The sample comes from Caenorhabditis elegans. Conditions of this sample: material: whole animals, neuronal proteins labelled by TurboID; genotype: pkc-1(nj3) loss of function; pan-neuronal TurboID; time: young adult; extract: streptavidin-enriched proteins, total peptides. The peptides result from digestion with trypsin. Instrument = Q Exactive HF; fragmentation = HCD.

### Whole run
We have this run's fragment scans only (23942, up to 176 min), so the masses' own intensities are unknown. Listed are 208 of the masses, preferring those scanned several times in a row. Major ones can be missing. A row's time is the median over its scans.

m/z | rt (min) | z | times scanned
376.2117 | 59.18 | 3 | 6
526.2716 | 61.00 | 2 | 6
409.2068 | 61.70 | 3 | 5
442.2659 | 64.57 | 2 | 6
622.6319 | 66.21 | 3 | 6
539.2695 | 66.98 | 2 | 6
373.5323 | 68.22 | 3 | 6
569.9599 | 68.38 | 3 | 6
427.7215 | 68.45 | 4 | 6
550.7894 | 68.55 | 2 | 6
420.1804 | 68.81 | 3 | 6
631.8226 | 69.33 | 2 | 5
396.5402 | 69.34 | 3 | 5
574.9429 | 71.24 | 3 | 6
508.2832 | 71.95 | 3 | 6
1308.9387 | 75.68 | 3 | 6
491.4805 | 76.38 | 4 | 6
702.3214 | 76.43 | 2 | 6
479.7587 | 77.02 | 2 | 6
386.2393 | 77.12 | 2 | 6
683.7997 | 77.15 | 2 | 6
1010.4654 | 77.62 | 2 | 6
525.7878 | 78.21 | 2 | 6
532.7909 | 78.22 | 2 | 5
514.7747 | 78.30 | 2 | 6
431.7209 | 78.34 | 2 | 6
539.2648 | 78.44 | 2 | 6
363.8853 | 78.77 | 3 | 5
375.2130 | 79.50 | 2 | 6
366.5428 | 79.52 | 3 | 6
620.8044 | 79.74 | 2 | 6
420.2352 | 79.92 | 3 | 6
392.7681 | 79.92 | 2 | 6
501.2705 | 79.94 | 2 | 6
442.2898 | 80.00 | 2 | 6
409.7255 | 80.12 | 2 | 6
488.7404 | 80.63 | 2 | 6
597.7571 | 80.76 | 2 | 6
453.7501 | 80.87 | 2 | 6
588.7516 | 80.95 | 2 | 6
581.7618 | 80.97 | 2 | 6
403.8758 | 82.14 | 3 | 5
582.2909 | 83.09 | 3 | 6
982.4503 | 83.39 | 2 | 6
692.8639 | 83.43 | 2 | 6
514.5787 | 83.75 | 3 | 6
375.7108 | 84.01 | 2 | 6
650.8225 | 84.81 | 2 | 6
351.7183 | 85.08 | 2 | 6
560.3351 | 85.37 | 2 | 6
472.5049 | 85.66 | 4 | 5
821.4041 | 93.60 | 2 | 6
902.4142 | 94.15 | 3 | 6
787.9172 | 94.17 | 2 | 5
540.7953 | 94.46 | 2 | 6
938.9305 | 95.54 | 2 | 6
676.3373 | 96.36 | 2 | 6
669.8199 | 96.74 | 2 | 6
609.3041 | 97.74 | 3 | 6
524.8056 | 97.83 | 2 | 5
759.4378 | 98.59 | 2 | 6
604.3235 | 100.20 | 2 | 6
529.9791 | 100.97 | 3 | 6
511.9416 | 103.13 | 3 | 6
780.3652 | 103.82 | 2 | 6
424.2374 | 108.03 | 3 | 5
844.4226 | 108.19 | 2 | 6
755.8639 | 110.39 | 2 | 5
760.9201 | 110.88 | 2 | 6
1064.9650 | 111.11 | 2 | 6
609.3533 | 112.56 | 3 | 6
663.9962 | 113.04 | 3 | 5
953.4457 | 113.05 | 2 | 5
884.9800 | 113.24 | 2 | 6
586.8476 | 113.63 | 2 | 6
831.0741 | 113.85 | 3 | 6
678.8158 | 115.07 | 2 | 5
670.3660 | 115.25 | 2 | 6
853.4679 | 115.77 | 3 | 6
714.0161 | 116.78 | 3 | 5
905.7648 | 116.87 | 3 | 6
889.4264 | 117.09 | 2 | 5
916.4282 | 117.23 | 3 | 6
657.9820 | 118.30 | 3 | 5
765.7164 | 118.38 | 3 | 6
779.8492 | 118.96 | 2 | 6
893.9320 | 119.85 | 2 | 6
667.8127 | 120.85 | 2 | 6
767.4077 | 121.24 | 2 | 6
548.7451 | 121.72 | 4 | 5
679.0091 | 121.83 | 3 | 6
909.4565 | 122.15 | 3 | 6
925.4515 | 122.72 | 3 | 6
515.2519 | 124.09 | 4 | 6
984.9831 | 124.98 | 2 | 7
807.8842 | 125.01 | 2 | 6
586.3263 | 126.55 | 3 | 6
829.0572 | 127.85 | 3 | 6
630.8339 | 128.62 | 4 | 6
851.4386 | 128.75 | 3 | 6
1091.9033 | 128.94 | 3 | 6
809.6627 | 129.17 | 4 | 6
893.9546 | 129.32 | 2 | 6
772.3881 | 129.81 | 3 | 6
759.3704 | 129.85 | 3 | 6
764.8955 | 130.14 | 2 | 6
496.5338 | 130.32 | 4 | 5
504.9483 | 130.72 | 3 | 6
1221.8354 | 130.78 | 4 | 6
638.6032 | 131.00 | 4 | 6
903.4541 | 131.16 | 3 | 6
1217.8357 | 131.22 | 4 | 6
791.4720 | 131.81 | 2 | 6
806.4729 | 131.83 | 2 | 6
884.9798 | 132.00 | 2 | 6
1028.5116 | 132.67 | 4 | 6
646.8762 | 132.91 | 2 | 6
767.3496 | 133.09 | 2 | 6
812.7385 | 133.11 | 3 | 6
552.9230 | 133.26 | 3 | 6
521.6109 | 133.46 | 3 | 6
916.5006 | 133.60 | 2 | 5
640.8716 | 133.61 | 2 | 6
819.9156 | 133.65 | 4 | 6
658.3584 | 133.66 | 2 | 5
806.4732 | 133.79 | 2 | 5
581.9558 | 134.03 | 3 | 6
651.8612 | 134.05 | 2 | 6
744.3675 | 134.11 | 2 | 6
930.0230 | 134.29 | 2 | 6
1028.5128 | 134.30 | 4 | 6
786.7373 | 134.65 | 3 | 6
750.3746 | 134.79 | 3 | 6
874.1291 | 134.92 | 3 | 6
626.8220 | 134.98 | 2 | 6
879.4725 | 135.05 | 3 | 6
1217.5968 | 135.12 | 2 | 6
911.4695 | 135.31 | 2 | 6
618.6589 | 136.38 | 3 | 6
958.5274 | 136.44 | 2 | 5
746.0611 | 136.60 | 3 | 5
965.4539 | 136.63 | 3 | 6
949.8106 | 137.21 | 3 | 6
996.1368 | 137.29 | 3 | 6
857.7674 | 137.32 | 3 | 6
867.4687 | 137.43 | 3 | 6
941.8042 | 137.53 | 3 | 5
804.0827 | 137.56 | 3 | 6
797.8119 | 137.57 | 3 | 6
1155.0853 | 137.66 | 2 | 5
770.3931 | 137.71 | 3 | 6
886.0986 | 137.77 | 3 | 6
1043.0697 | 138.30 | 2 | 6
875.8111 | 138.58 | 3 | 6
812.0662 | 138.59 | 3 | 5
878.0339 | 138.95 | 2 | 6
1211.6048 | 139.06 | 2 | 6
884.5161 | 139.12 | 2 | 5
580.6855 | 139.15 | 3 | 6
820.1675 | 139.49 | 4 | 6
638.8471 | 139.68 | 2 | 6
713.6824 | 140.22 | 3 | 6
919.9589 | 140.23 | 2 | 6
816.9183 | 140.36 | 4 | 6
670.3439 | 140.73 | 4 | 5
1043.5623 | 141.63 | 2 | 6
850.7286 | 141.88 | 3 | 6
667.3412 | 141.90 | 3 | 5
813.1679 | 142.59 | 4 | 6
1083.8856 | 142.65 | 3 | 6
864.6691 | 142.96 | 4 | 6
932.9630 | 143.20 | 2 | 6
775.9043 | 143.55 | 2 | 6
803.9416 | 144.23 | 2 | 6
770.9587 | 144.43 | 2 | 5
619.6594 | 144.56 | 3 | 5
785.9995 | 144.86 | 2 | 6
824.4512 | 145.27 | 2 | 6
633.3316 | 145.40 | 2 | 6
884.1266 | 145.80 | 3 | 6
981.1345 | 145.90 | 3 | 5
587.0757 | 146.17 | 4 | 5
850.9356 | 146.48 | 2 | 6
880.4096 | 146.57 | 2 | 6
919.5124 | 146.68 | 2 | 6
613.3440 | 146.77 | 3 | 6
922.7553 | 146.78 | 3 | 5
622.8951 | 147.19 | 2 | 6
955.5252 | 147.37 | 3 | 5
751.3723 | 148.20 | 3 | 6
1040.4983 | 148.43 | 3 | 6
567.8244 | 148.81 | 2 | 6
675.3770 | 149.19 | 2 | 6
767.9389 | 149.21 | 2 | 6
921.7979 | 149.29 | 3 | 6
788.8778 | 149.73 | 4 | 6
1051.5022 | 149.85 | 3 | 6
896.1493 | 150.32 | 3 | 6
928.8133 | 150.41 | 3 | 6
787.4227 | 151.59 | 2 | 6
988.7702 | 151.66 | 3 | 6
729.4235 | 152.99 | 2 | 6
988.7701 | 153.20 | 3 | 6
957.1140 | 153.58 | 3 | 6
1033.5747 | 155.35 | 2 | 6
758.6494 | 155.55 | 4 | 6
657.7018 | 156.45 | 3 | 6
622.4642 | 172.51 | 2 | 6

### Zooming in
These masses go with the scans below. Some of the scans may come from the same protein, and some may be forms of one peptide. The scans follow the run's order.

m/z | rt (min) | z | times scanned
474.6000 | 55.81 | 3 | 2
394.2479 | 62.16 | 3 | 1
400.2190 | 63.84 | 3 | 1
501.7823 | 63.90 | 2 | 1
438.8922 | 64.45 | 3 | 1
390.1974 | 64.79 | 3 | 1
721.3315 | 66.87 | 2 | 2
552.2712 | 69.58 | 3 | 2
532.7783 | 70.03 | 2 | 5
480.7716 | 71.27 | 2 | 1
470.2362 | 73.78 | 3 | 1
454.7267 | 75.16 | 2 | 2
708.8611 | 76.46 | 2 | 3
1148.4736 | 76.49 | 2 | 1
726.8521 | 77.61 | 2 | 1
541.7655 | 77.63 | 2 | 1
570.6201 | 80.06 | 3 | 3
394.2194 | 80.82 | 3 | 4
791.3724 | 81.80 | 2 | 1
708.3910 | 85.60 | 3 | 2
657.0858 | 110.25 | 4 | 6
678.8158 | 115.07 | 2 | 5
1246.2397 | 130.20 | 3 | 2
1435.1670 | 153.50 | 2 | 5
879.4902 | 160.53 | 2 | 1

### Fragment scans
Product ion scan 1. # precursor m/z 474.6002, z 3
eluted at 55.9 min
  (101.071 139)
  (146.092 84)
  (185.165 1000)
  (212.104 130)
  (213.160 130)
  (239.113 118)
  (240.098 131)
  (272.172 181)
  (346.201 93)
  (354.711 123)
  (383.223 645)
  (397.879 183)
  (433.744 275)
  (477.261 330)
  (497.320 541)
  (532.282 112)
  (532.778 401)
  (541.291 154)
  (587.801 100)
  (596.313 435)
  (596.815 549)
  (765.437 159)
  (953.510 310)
Possible identities:
  IVQQSTGPNPKPR	99%
Annotation: immonium Q at 101.07; a2 at 185.17; internal PN at 212.10; b2 at 213.16; y2 at 272.17; y6-NH3^2 at 346.20; y6^2 at 354.71; y7^2 at 383.22; y8^2 at 433.74; y9^2 at 477.26; y4 at 497.32; y10-H2O^2 at 532.28; y10-NH3^2 at 532.78; y10^2 at 541.29; y11-H2O^2 at 596.31; y11-H2O^2 M+1 at 596.82; y7 at 765.44; y9 at 953.51

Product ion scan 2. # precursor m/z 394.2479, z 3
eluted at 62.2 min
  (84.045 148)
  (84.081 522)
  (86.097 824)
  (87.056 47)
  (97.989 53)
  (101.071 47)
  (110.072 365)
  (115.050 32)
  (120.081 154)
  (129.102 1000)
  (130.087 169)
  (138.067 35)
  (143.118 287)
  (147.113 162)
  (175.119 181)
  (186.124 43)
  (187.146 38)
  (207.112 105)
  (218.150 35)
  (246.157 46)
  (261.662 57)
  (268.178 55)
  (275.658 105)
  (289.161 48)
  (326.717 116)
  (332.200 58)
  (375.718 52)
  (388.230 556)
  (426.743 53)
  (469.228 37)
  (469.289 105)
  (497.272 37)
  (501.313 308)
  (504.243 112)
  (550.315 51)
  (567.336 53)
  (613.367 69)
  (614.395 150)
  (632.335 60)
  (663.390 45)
Possible identities:
  KRPGQLIVNR	99%
Annotation: immonium Q-NH3 at 84.05; immonium K-NH3 at 84.08; immonium L/I at 86.10; immonium N at 87.06; immonium Q at 101.07; y1 at 175.12; b2-NH3 at 268.18; b5-NH3^2 at 275.66; y2 at 289.16; b6-NH3^2 at 332.20; y3 at 388.23; y4 at 501.31; b5-NH3 at 550.32; b5 at 567.34; y5 at 614.40; b6-NH3 at 663.39

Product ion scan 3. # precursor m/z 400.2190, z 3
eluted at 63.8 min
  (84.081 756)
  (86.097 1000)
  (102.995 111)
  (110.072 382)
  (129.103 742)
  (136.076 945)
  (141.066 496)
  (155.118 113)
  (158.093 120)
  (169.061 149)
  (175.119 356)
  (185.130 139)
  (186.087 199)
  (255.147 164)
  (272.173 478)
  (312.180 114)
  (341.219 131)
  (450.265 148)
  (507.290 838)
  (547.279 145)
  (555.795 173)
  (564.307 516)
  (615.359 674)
Possible identities:
  ANNQRPFVPR	99%
Annotation: a2 at 158.09; b2-NH3 at 169.06; y1 at 175.12; b2 at 186.09; y2-NH3 at 255.15; y2 at 272.17; y7^2 at 450.27; y8^2 at 507.29; y9-NH3^2 at 555.80; y9^2 at 564.31; y5 at 615.36

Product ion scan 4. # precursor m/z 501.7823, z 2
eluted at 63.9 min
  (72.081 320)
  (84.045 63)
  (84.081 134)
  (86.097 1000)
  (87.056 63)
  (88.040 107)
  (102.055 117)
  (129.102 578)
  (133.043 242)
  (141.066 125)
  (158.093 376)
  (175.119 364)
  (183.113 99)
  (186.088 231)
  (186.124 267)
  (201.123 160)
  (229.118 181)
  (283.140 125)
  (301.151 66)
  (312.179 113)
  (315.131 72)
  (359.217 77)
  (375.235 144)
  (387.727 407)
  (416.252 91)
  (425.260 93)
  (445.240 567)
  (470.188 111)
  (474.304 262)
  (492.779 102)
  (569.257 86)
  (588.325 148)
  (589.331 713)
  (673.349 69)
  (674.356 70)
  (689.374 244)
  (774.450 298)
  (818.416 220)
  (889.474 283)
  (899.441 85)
Possible identities:
  IDGKDVSIR	99%
Annotation: immonium V at 72.08; immonium K-NH3 at 84.08; immonium L/I at 86.10; immonium D at 88.04; y1-NH3 at 158.09; y1 at 175.12; internal GK at 186.12; a2 at 201.12; b2 at 229.12; internal DGK at 301.15; y6^2 at 359.22; y3 at 375.24; y7^2 at 387.73; y8^2 at 445.24; y4 at 474.30; parent-H2O^2 at 492.78; y5 at 589.33; y7 at 774.45; y8 at 889.47
Further peaks fit a co-eluting peptide: NAETYLHR, charge 2, m/z 502.25; its peaks: b2 at 186.09; y2 at 312.18; b3 at 315.13; y3 at 425.26; y4 at 588.33; y5 at 689.37; y6 at 818.42

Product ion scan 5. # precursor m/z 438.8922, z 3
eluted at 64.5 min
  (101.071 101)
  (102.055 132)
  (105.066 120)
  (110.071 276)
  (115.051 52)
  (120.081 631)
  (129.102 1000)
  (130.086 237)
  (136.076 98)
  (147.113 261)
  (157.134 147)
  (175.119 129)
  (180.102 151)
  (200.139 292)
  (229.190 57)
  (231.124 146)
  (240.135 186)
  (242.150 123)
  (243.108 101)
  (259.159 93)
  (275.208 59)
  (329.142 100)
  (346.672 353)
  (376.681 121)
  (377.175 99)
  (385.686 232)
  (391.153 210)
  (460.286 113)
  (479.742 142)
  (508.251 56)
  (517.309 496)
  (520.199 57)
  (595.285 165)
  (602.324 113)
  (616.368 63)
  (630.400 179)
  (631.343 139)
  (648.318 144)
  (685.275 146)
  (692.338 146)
Possible identities:
  C[Pyro-carbamidomethyl]KHFELGGQKK	70%
Annotation: immonium Q at 101.07; immonium E at 102.06; immonium H at 110.07; immonium F at 120.08; y1-H2O at 129.10; y1-NH3 at 130.09; y1 at 147.11; internal GGQ at 243.11; y5^2 at 259.16; y2 at 275.21; b3-H2O at 391.15; y4 at 460.29; y5 at 517.31; y6 at 630.40; b5 at 685.28

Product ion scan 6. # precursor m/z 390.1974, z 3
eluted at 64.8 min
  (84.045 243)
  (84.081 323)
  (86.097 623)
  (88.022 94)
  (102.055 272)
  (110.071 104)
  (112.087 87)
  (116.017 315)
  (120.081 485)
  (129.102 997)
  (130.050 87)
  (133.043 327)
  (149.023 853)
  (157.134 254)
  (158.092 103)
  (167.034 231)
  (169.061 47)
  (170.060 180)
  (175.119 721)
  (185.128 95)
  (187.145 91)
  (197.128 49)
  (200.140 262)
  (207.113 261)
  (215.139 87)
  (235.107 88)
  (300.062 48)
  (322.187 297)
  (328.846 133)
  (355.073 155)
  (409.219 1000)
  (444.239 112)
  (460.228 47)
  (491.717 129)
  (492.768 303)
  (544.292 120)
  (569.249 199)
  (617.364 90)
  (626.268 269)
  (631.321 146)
Possible identities:
  AKLTEGC[Carbamidomethyl]SFR	99%
Annotation: immonium E-H2O at 84.05; immonium K-NH3 at 84.08; immonium L/I at 86.10; immonium E at 102.06; immonium R-NH3 at 112.09; immonium F at 120.08; immonium C(cam) at 133.04; y1-NH3 at 158.09; y1 at 175.12; b2 at 200.14; y2 at 322.19; y3 at 409.22; y4 at 569.25; y5 at 626.27

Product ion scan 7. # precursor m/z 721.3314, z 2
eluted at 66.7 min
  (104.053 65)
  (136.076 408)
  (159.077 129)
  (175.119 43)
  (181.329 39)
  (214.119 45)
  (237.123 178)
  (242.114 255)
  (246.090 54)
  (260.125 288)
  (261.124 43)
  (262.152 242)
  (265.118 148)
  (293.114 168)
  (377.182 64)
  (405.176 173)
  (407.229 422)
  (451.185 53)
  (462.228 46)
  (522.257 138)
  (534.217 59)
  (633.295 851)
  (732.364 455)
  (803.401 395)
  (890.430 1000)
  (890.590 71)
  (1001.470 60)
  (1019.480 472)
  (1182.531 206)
Possible identities: not identified

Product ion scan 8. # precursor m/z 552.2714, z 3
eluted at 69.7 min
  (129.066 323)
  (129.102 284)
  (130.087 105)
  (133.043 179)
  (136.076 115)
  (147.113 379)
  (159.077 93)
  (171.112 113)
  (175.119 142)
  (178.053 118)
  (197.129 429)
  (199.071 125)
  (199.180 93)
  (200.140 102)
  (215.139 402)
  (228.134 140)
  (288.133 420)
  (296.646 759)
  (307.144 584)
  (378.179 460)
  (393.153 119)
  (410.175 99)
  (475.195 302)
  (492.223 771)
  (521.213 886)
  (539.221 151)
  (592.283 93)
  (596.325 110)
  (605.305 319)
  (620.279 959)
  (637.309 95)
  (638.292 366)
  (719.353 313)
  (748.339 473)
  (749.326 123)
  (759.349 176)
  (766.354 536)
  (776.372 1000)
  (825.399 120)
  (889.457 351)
Possible identities:
  ESGHQVQIGNINAC[Carbamidomethyl]K	99%
Annotation: y1-H2O at 129.10; y1-NH3 at 130.09; immonium C(cam) at 133.04; y1 at 147.11; internal IG at 171.11; b2-H2O at 199.07; internal QV-CO at 200.14; internal QV at 228.13; y2 at 307.14; y3 at 378.18; b4-H2O at 393.15; internal SGHQ at 410.18; y4-NH3 at 475.20; y4 at 492.22; b5-H2O at 521.21; b5 at 539.22; y5 at 605.31; b6-H2O at 620.28; b6 at 638.29; y6 at 719.35; b7-H2O at 748.34; b7-NH3 at 749.33; y7-NH3 at 759.35; b7 at 766.35; y7 at 776.37; y8 at 889.46

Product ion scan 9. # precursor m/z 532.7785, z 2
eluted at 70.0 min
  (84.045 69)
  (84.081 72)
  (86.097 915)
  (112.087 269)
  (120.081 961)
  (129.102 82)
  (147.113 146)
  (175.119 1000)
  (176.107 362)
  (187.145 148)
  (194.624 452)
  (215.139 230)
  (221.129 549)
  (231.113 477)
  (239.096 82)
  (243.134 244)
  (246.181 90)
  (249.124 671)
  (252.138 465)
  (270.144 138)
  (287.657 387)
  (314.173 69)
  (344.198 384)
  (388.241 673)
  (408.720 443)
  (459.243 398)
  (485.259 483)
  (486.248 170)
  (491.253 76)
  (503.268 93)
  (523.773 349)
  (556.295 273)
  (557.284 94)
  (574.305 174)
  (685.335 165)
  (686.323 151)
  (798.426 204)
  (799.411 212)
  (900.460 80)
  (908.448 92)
Possible identities:
  FTLEAN[Deamidated]GRR	99%
Annotation: immonium E-H2O at 84.05; immonium L/I at 86.10; immonium R-NH3 at 112.09; immonium F at 120.08; y1 at 175.12; internal TL-CO at 187.15; internal TL at 215.14; a2 at 221.13; b2-H2O at 231.11; internal LE at 243.13; b2 at 249.12; y4^2 at 252.14; y5^2 at 287.66; internal LEA at 314.17; b3-H2O at 344.20; y3 at 388.24; y7^2 at 408.72; y8^2 at 459.24; y4-H2O at 485.26; b4 at 491.25; y4 at 503.27; parent-H2O^2 at 523.77; y5-NH3 at 557.28; y5 at 574.31; y6-H2O at 685.34; y6-NH3 at 686.32; y7-H2O at 798.43; y7-NH3 at 799.41; y8-NH3 at 900.46

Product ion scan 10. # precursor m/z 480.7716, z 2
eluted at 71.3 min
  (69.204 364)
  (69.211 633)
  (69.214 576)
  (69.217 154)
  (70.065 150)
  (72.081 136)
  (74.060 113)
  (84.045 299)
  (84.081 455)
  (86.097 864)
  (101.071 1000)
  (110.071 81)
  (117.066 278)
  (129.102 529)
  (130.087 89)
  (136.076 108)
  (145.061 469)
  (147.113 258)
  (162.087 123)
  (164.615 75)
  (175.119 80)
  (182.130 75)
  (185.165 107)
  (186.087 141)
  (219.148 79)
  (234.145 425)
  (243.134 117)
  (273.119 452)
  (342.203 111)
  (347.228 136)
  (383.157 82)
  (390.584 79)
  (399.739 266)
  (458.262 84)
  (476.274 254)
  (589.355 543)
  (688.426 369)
Possible identities:
  SGQVLEISK	99%
Annotation: immonium V at 72.08; immonium E-H2O at 84.05; immonium K-NH3 at 84.08; immonium L/I at 86.10; immonium Q at 101.07; a2 at 117.07; y1-H2O at 129.10; y1-NH3 at 130.09; b2 at 145.06; y1 at 147.11; internal GQ at 186.09; y2 at 234.15; internal LE at 243.13; b3 at 273.12; internal VLE at 342.20; y3 at 347.23; y7-H2O^2 at 399.74; y4-H2O at 458.26; y4 at 476.27; y5 at 589.36; y6 at 688.43

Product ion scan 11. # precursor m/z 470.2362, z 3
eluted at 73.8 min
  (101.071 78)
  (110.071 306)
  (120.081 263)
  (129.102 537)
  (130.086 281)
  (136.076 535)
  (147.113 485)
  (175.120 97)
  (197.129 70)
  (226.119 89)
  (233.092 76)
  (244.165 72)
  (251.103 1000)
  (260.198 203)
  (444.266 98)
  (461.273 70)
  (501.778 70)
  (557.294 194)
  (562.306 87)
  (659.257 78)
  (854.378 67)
Possible identities: not identified

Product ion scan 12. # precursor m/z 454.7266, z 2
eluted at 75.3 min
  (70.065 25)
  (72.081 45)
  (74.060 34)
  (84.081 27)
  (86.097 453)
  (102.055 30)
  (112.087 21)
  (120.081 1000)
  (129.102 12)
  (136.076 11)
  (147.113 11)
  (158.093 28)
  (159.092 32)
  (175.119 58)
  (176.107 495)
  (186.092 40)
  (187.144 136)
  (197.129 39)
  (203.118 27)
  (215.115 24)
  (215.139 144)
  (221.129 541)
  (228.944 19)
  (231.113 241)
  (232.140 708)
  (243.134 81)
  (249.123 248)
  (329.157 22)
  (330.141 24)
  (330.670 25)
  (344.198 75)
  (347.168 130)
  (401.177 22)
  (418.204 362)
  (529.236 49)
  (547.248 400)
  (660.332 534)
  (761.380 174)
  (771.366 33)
Against scan 9, this peptide measures about 156.10 Da lighter. Shared peaks include that scan's b2 and y1. Shifted by that mass, divided by the ion's charge: scan 9's y3 to 232.14 (y2 here), y4 to 347.17 (y3 here), y5 to 418.20 (y4 here), y7^2 to 330.67 (y6^2 here).
Possible identities:
  FTLEAN[Deamidated]GR	99%
Annotation: immonium T at 74.06; immonium L/I at 86.10; immonium E at 102.06; immonium R-NH3 at 112.09; immonium F at 120.08; y1-NH3 at 158.09; y1 at 175.12; internal TL-CO at 187.14; internal TL-H2O at 197.13; y2-NH3 at 215.12; internal TL at 215.14; a2 at 221.13; b2-H2O at 231.11; y2 at 232.14; internal LE at 243.13; b2 at 249.12; y3-H2O at 329.16; y3-NH3 at 330.14; y6^2 at 330.67; b3-H2O at 344.20; y3 at 347.17; y4-NH3 at 401.18; y4 at 418.20; y5-H2O at 529.24; y5 at 547.25; y6 at 660.33; y7 at 761.38

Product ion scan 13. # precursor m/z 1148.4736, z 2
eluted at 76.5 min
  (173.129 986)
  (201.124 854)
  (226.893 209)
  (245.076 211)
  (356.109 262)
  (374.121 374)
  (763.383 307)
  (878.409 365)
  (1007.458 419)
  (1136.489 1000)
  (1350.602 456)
Possible identities:
  TVEEDENEDVEEDSTGIEEK	90%
Annotation: a2 at 173.13; b2 at 201.12; internal ED at 245.08; internal EED-H2O at 356.11; internal EED at 374.12; y7 at 763.38; y8 at 878.41; y9 at 1007.46; y10 at 1136.49; y12 at 1350.60

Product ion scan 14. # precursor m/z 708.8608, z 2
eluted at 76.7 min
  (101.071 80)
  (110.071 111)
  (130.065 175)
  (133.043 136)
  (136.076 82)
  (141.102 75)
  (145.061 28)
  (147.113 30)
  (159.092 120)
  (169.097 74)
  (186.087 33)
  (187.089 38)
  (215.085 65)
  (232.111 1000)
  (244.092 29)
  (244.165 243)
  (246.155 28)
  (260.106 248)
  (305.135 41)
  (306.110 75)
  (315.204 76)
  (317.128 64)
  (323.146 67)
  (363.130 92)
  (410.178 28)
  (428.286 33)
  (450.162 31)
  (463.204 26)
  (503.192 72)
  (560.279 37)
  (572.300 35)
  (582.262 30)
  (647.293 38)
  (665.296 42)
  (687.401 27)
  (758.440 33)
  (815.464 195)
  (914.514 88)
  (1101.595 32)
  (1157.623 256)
Possible identities:
  C[Carbamidomethyl]VGGEVGATSALAPK	99%
Annotation: a1 at 133.04; internal AP-CO at 141.10; y1 at 147.11; internal AP at 169.10; a2 at 232.11; internal GGE at 244.09; y2 at 244.17; b2 at 260.11; y3 at 315.20; b3 at 317.13; y4 at 428.29; b5 at 503.19; y7 at 687.40; y8 at 758.44; y9 at 815.46; y13 at 1157.62

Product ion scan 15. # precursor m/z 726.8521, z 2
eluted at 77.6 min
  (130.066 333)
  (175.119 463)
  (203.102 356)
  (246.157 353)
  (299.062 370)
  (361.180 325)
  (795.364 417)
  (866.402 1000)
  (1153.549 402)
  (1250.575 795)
Possible identities:
  TTPSTVAFTADGER	90%
Annotation: y1 at 175.12; b2 at 203.10; y3 at 361.18; y7 at 795.36; y8 at 866.40; y11 at 1153.55

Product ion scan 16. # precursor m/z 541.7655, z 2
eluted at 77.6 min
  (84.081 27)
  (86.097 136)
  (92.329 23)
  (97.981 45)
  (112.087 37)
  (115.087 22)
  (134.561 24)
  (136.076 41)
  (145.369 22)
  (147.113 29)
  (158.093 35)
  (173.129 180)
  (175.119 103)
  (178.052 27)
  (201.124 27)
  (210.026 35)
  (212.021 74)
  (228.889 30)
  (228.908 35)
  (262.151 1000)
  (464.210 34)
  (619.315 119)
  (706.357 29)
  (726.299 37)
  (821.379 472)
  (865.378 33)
Possible identities:
  SIRFDSDSR	99%
Annotation: immonium L/I at 86.10; immonium R-NH3 at 112.09; y1-NH3 at 158.09; a2 at 173.13; y1 at 175.12; b2 at 201.12; y2 at 262.15; y4 at 464.21; b5 at 619.32; b6 at 706.36; y6 at 726.30; b7 at 821.38; y7-NH3 at 865.38

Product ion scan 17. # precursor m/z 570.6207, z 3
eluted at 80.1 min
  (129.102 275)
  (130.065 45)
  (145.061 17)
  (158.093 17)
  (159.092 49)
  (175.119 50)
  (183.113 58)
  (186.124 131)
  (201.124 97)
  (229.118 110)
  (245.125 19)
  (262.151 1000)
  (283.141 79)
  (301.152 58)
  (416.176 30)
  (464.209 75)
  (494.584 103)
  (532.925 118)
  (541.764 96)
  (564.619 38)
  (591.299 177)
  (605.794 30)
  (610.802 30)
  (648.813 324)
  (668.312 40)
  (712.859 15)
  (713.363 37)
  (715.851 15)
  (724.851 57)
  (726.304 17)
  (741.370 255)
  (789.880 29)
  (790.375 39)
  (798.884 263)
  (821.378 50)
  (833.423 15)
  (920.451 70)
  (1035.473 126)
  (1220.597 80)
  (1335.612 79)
Relative to scan 16, the neutral mass is about 627.32 Da heavier. Shared peaks include that scan's y1, y2, y4 and y6.
Possible identities:
  IDGKDVSIRFDSDSR	99%
Annotation: y1-NH3 at 158.09; y1 at 175.12; internal GK at 186.12; a2 at 201.12; b2 at 229.12; y2-NH3 at 245.13; y2 at 262.15; internal DGK at 301.15; internal DGKD at 416.18; y4 at 464.21; y13^3 at 494.58; y14^3 at 532.93; y9^2 at 541.76; parent-H2O^3 at 564.62; y10^2 at 591.30; y11^2 at 648.81; y12^2 at 712.86; b13-H2O^2 at 715.85; b13^2 at 724.85; y6 at 726.30; y13^2 at 741.37; y14-H2O^2 at 789.88; y14-NH3^2 at 790.38; y14^2 at 798.88

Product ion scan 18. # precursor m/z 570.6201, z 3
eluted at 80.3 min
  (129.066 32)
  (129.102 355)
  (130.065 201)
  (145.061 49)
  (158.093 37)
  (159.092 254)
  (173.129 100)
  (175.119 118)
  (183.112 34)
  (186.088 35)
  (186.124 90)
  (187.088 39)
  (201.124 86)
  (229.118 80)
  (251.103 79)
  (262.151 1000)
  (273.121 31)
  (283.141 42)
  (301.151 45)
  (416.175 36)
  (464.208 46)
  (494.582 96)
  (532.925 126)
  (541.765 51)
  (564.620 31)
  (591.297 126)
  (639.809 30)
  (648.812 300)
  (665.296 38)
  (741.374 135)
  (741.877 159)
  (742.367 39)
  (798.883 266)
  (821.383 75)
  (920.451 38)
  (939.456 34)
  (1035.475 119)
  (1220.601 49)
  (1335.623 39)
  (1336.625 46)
The same precursor as scan 17 and at about the same time. The peaks in common include scan 17's y4, y9^2, y10^2, y11^2, y13^2, y13^3, y14^2 and y14^3.
Possible identities:
  IDGKDVSIRFDSDSR	99%
Annotation: y1-NH3 at 158.09; y1 at 175.12; internal GK at 186.12; a2 at 201.12; b2 at 229.12; y2 at 262.15; internal DGK at 301.15; internal DGKD at 416.18; y4 at 464.21; y13^3 at 494.58; y14^3 at 532.93; y9^2 at 541.77; parent-H2O^3 at 564.62; y10^2 at 591.30; y11-H2O^2 at 639.81; y11^2 at 648.81; y13^2 at 741.37; y13^2 M+1 at 741.88; y14^2 at 798.88

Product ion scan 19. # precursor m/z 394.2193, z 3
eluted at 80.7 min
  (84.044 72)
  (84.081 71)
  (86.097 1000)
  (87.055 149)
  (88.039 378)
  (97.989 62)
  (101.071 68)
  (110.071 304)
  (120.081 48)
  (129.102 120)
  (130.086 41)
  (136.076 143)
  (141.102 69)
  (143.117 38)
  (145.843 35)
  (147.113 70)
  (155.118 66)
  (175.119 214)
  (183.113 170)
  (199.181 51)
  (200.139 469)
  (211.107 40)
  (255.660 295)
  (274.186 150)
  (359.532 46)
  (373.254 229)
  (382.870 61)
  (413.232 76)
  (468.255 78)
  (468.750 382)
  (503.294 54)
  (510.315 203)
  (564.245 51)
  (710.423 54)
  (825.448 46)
Possible identities:
  NLQDSLHVVR	99%
Annotation: immonium Q-NH3 at 84.04; immonium L/I at 86.10; a1 at 87.06; immonium D at 88.04; immonium Q at 101.07; immonium H at 110.07; y1 at 175.12; a2 at 200.14; b2-NH3 at 211.11; y4^2 at 255.66; y2 at 274.19; y3 at 373.25; y7^2 at 413.23; y8-H2O^2 at 468.26; y8-NH3^2 at 468.75; y4 at 510.32; y6 at 710.42; y7 at 825.45

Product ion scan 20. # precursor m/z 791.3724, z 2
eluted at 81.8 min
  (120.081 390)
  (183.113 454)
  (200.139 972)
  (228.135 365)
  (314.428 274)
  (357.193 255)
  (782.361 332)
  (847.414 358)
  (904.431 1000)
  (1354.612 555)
Possible identities:
  QVFSTDGPC[Carbamidomethyl]INSTR	60%
Annotation: immonium F at 120.08; a2 at 200.14; b2 at 228.14; b3-H2O at 357.19; parent-H2O^2 at 782.36; y7 at 847.41; y8 at 904.43; y12 at 1354.61

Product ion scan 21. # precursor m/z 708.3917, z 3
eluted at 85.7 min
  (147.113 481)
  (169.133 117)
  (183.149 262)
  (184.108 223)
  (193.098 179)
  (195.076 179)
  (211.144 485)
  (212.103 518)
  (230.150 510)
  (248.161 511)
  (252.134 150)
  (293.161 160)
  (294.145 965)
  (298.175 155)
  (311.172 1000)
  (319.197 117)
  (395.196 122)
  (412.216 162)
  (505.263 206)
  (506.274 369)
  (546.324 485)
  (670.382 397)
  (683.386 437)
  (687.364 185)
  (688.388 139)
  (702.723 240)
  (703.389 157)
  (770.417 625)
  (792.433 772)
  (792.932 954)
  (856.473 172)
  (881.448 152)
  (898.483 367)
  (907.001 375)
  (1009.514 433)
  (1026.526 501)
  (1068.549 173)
Possible identities:
  NPVTKPLFTVQQSHGGLATK	99%
Annotation: y1 at 147.11; internal PL-CO at 183.15; a2 at 184.11; b2-NH3 at 195.08; internal PL at 211.14; b2 at 212.10; y2-H2O at 230.15; y2 at 248.16; b3-H2O at 293.16; b3-NH3 at 294.15; internal PVT at 298.18; b3 at 311.17; y3 at 319.20; b4-NH3 at 395.20; b4 at 412.22; y10-NH3^2 at 505.26; y6 at 546.32; y19^3 at 670.38; y7 at 683.39; y13^2 at 687.36; parent-NH3^3 at 702.72; y8 at 770.42; y15^2 at 792.43; y15^2 M+1 at 792.93; y16^2 at 856.47; y9-NH3 at 881.45; y9 at 898.48; y17^2 at 907.00; y10-NH3 at 1009.51; y10 at 1026.53

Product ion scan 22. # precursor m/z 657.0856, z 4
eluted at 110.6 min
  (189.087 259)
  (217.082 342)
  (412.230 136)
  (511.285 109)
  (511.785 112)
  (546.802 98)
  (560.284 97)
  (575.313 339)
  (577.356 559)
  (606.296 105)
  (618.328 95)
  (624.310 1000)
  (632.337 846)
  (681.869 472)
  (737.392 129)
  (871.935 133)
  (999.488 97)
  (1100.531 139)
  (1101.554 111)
Possible identities:
  RVLAHPEFAAGNVYTDFIPDHQK	99%
Annotation: internal TD-CO at 189.09; internal TD at 217.08; y3 at 412.23; b9^2 at 511.29; b9^2 M+1 at 511.79; b10^2 at 546.80; b11^2 at 575.31; b5 at 577.36; y5-H2O at 606.30; y5 at 624.31; b12^2 at 632.34; b13^2 at 681.87; y6 at 737.39; y8 at 999.49; y9 at 1100.53

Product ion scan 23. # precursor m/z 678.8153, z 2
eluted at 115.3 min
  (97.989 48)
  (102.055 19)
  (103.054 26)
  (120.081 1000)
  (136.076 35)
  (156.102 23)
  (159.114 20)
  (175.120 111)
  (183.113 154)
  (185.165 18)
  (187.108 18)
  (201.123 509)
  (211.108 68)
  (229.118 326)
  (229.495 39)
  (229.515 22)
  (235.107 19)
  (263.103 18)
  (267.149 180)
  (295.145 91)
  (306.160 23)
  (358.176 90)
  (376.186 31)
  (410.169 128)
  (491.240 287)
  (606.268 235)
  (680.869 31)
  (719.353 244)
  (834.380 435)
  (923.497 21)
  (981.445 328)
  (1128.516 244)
Possible identities: unknown

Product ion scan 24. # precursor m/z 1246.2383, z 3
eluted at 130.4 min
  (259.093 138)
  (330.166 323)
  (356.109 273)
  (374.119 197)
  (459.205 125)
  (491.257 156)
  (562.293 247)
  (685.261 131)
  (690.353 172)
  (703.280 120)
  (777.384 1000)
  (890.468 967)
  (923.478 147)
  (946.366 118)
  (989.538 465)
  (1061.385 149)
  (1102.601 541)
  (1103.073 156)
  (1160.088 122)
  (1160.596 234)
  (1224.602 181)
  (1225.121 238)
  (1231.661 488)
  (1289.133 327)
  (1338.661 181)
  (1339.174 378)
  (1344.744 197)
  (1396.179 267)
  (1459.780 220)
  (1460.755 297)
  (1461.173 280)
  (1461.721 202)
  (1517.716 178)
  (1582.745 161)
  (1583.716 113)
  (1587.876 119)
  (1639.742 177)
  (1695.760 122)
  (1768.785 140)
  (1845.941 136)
Possible identities:
  TVEEDENEDVEEDSTGIEEKDIELVISQANTTR	99%
Annotation: internal EE at 259.09; b3 at 330.17; internal EED-H2O at 356.11; internal EED at 374.12; b4 at 459.21; y4 at 491.26; y5 at 562.29; b6-H2O at 685.26; y6 at 690.35; b6 at 703.28; y7 at 777.38; y8 at 890.47; y16^2 at 923.48; b8 at 946.37; y9 at 989.54; b9 at 1061.39; y10 at 1102.60; y21^2 at 1160.09; y21^2 M+1 at 1160.60; y22^2 at 1224.60; y11 at 1231.66; y23^2 at 1289.13; y24^2 at 1338.66; y24^2 M+1 at 1339.17; y12 at 1344.74; y25^2 at 1396.18; y13 at 1459.78; y27^2 at 1517.72; y14 at 1587.88; y29^2 at 1639.74; y30-NH3^2 at 1695.76; y31^2 at 1768.79; y16 at 1845.94

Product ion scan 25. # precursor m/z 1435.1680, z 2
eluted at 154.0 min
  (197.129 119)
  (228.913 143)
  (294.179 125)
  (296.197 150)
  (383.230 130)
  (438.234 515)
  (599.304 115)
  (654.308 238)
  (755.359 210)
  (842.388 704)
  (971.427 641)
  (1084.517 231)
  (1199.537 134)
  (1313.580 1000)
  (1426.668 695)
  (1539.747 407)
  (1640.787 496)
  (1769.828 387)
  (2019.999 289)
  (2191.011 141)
Possible identities:
  LTVSYDGNSYETLLNDIESTTDGSFK	99%
Annotation: b2-H2O at 197.13; y2 at 294.18; b3-H2O at 296.20; b4-H2O at 383.23; y4 at 438.23; y6 at 654.31; y7 at 755.36; y8 at 842.39; y9 at 971.43; y10 at 1084.52; y11 at 1199.54; y12 at 1313.58; y13 at 1426.67; y14 at 1539.75; y15 at 1640.79; y16 at 1769.83; y20 at 2191.01

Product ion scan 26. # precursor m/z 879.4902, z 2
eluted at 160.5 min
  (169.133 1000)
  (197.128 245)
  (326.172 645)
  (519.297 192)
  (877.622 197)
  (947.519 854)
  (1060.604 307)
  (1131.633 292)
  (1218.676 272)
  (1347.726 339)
Possible identities:
  LTPVESALSLLDLMQK	90%
Annotation: b2-H2O at 197.13; internal PVE at 326.17; y4 at 519.30; y8 at 947.52; y9 at 1060.60; y10 at 1131.63; y11 at 1218.68; y12 at 1347.73

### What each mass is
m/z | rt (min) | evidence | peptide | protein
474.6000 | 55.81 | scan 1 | IVQQSTGPNPKPR | hcf-1
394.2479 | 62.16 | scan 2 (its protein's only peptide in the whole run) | KRPGQLIVNR | ndub-5 (rests on one peptide)
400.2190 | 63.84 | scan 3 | ANNQRPFVPR | unc-70
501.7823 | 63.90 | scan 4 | IDGKDVSIR | mccc-1
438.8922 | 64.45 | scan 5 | C[Pyro-carbamidomethyl]KHFELGGQKK (uncertain) | rpl-36A, if the peptide is right
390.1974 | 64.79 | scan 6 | AKLTEGC[Carbamidomethyl]SFR | rps-27
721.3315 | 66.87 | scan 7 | unlabelled | -
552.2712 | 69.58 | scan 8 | ESGHQVQIGNINAC[Carbamidomethyl]K | cct-3
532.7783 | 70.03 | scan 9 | FTLEAN[Deamidated]GRR | mccc-1
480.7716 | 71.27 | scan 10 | SGQVLEISK | vha-12
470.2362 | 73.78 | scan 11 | unlabelled | -
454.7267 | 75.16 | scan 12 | FTLEAN[Deamidated]GR | mccc-1
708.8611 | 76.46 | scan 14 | C[Carbamidomethyl]VGGEVGATSALAPK | rpl-12
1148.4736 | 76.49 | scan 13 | TVEEDENEDVEEDSTGIEEK | icd-2
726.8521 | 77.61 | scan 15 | TTPSTVAFTADGER | hsp-6
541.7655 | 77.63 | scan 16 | SIRFDSDSR | mccc-1
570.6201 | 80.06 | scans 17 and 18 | IDGKDVSIRFDSDSR | mccc-1
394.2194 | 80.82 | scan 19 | NLQDSLHVVR | cct-3
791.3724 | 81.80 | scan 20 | QVFSTDGPC[Carbamidomethyl]INSTR (uncertain) | mrpl-39, if the peptide is right
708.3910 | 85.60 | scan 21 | NPVTKPLFTVQQSHGGLATK | trap-4
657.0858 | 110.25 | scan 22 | RVLAHPEFAAGNVYTDFIPDHQK | mccc-1
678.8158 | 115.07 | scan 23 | unlabelled | -
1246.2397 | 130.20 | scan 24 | TVEEDENEDVEEDSTGIEEKDIELVISQANTTR | icd-2
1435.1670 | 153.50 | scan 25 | LTVSYDGNSYETLLNDIESTTDGSFK | mccc-1
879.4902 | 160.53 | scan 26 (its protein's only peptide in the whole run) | LTPVESALSLLDLMQK | adr-1 (rests on one peptide)

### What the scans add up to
- Scans 4, 9, 12, 16, 17, 18, 22 and 25: 7 peptides of Methylcrotonoyl-CoA carboxylase subunit alpha, mitochondrial (mccc-1, O45430). These scans cover residues 440-462 and 513-562 of its 671 residues.
- Scans 8 and 19: 2 peptides of T-complex protein 1 subunit gamma (cct-3, Q9N4J8). These scans cover residues 19-33 and 392-401 of its 543 residues.
- Scans 13 and 24: 2 peptides of Nascent polypeptide-associated complex subunit alpha (icd-2, Q86S66). These scans cover residues 140-172 of its 195 residues.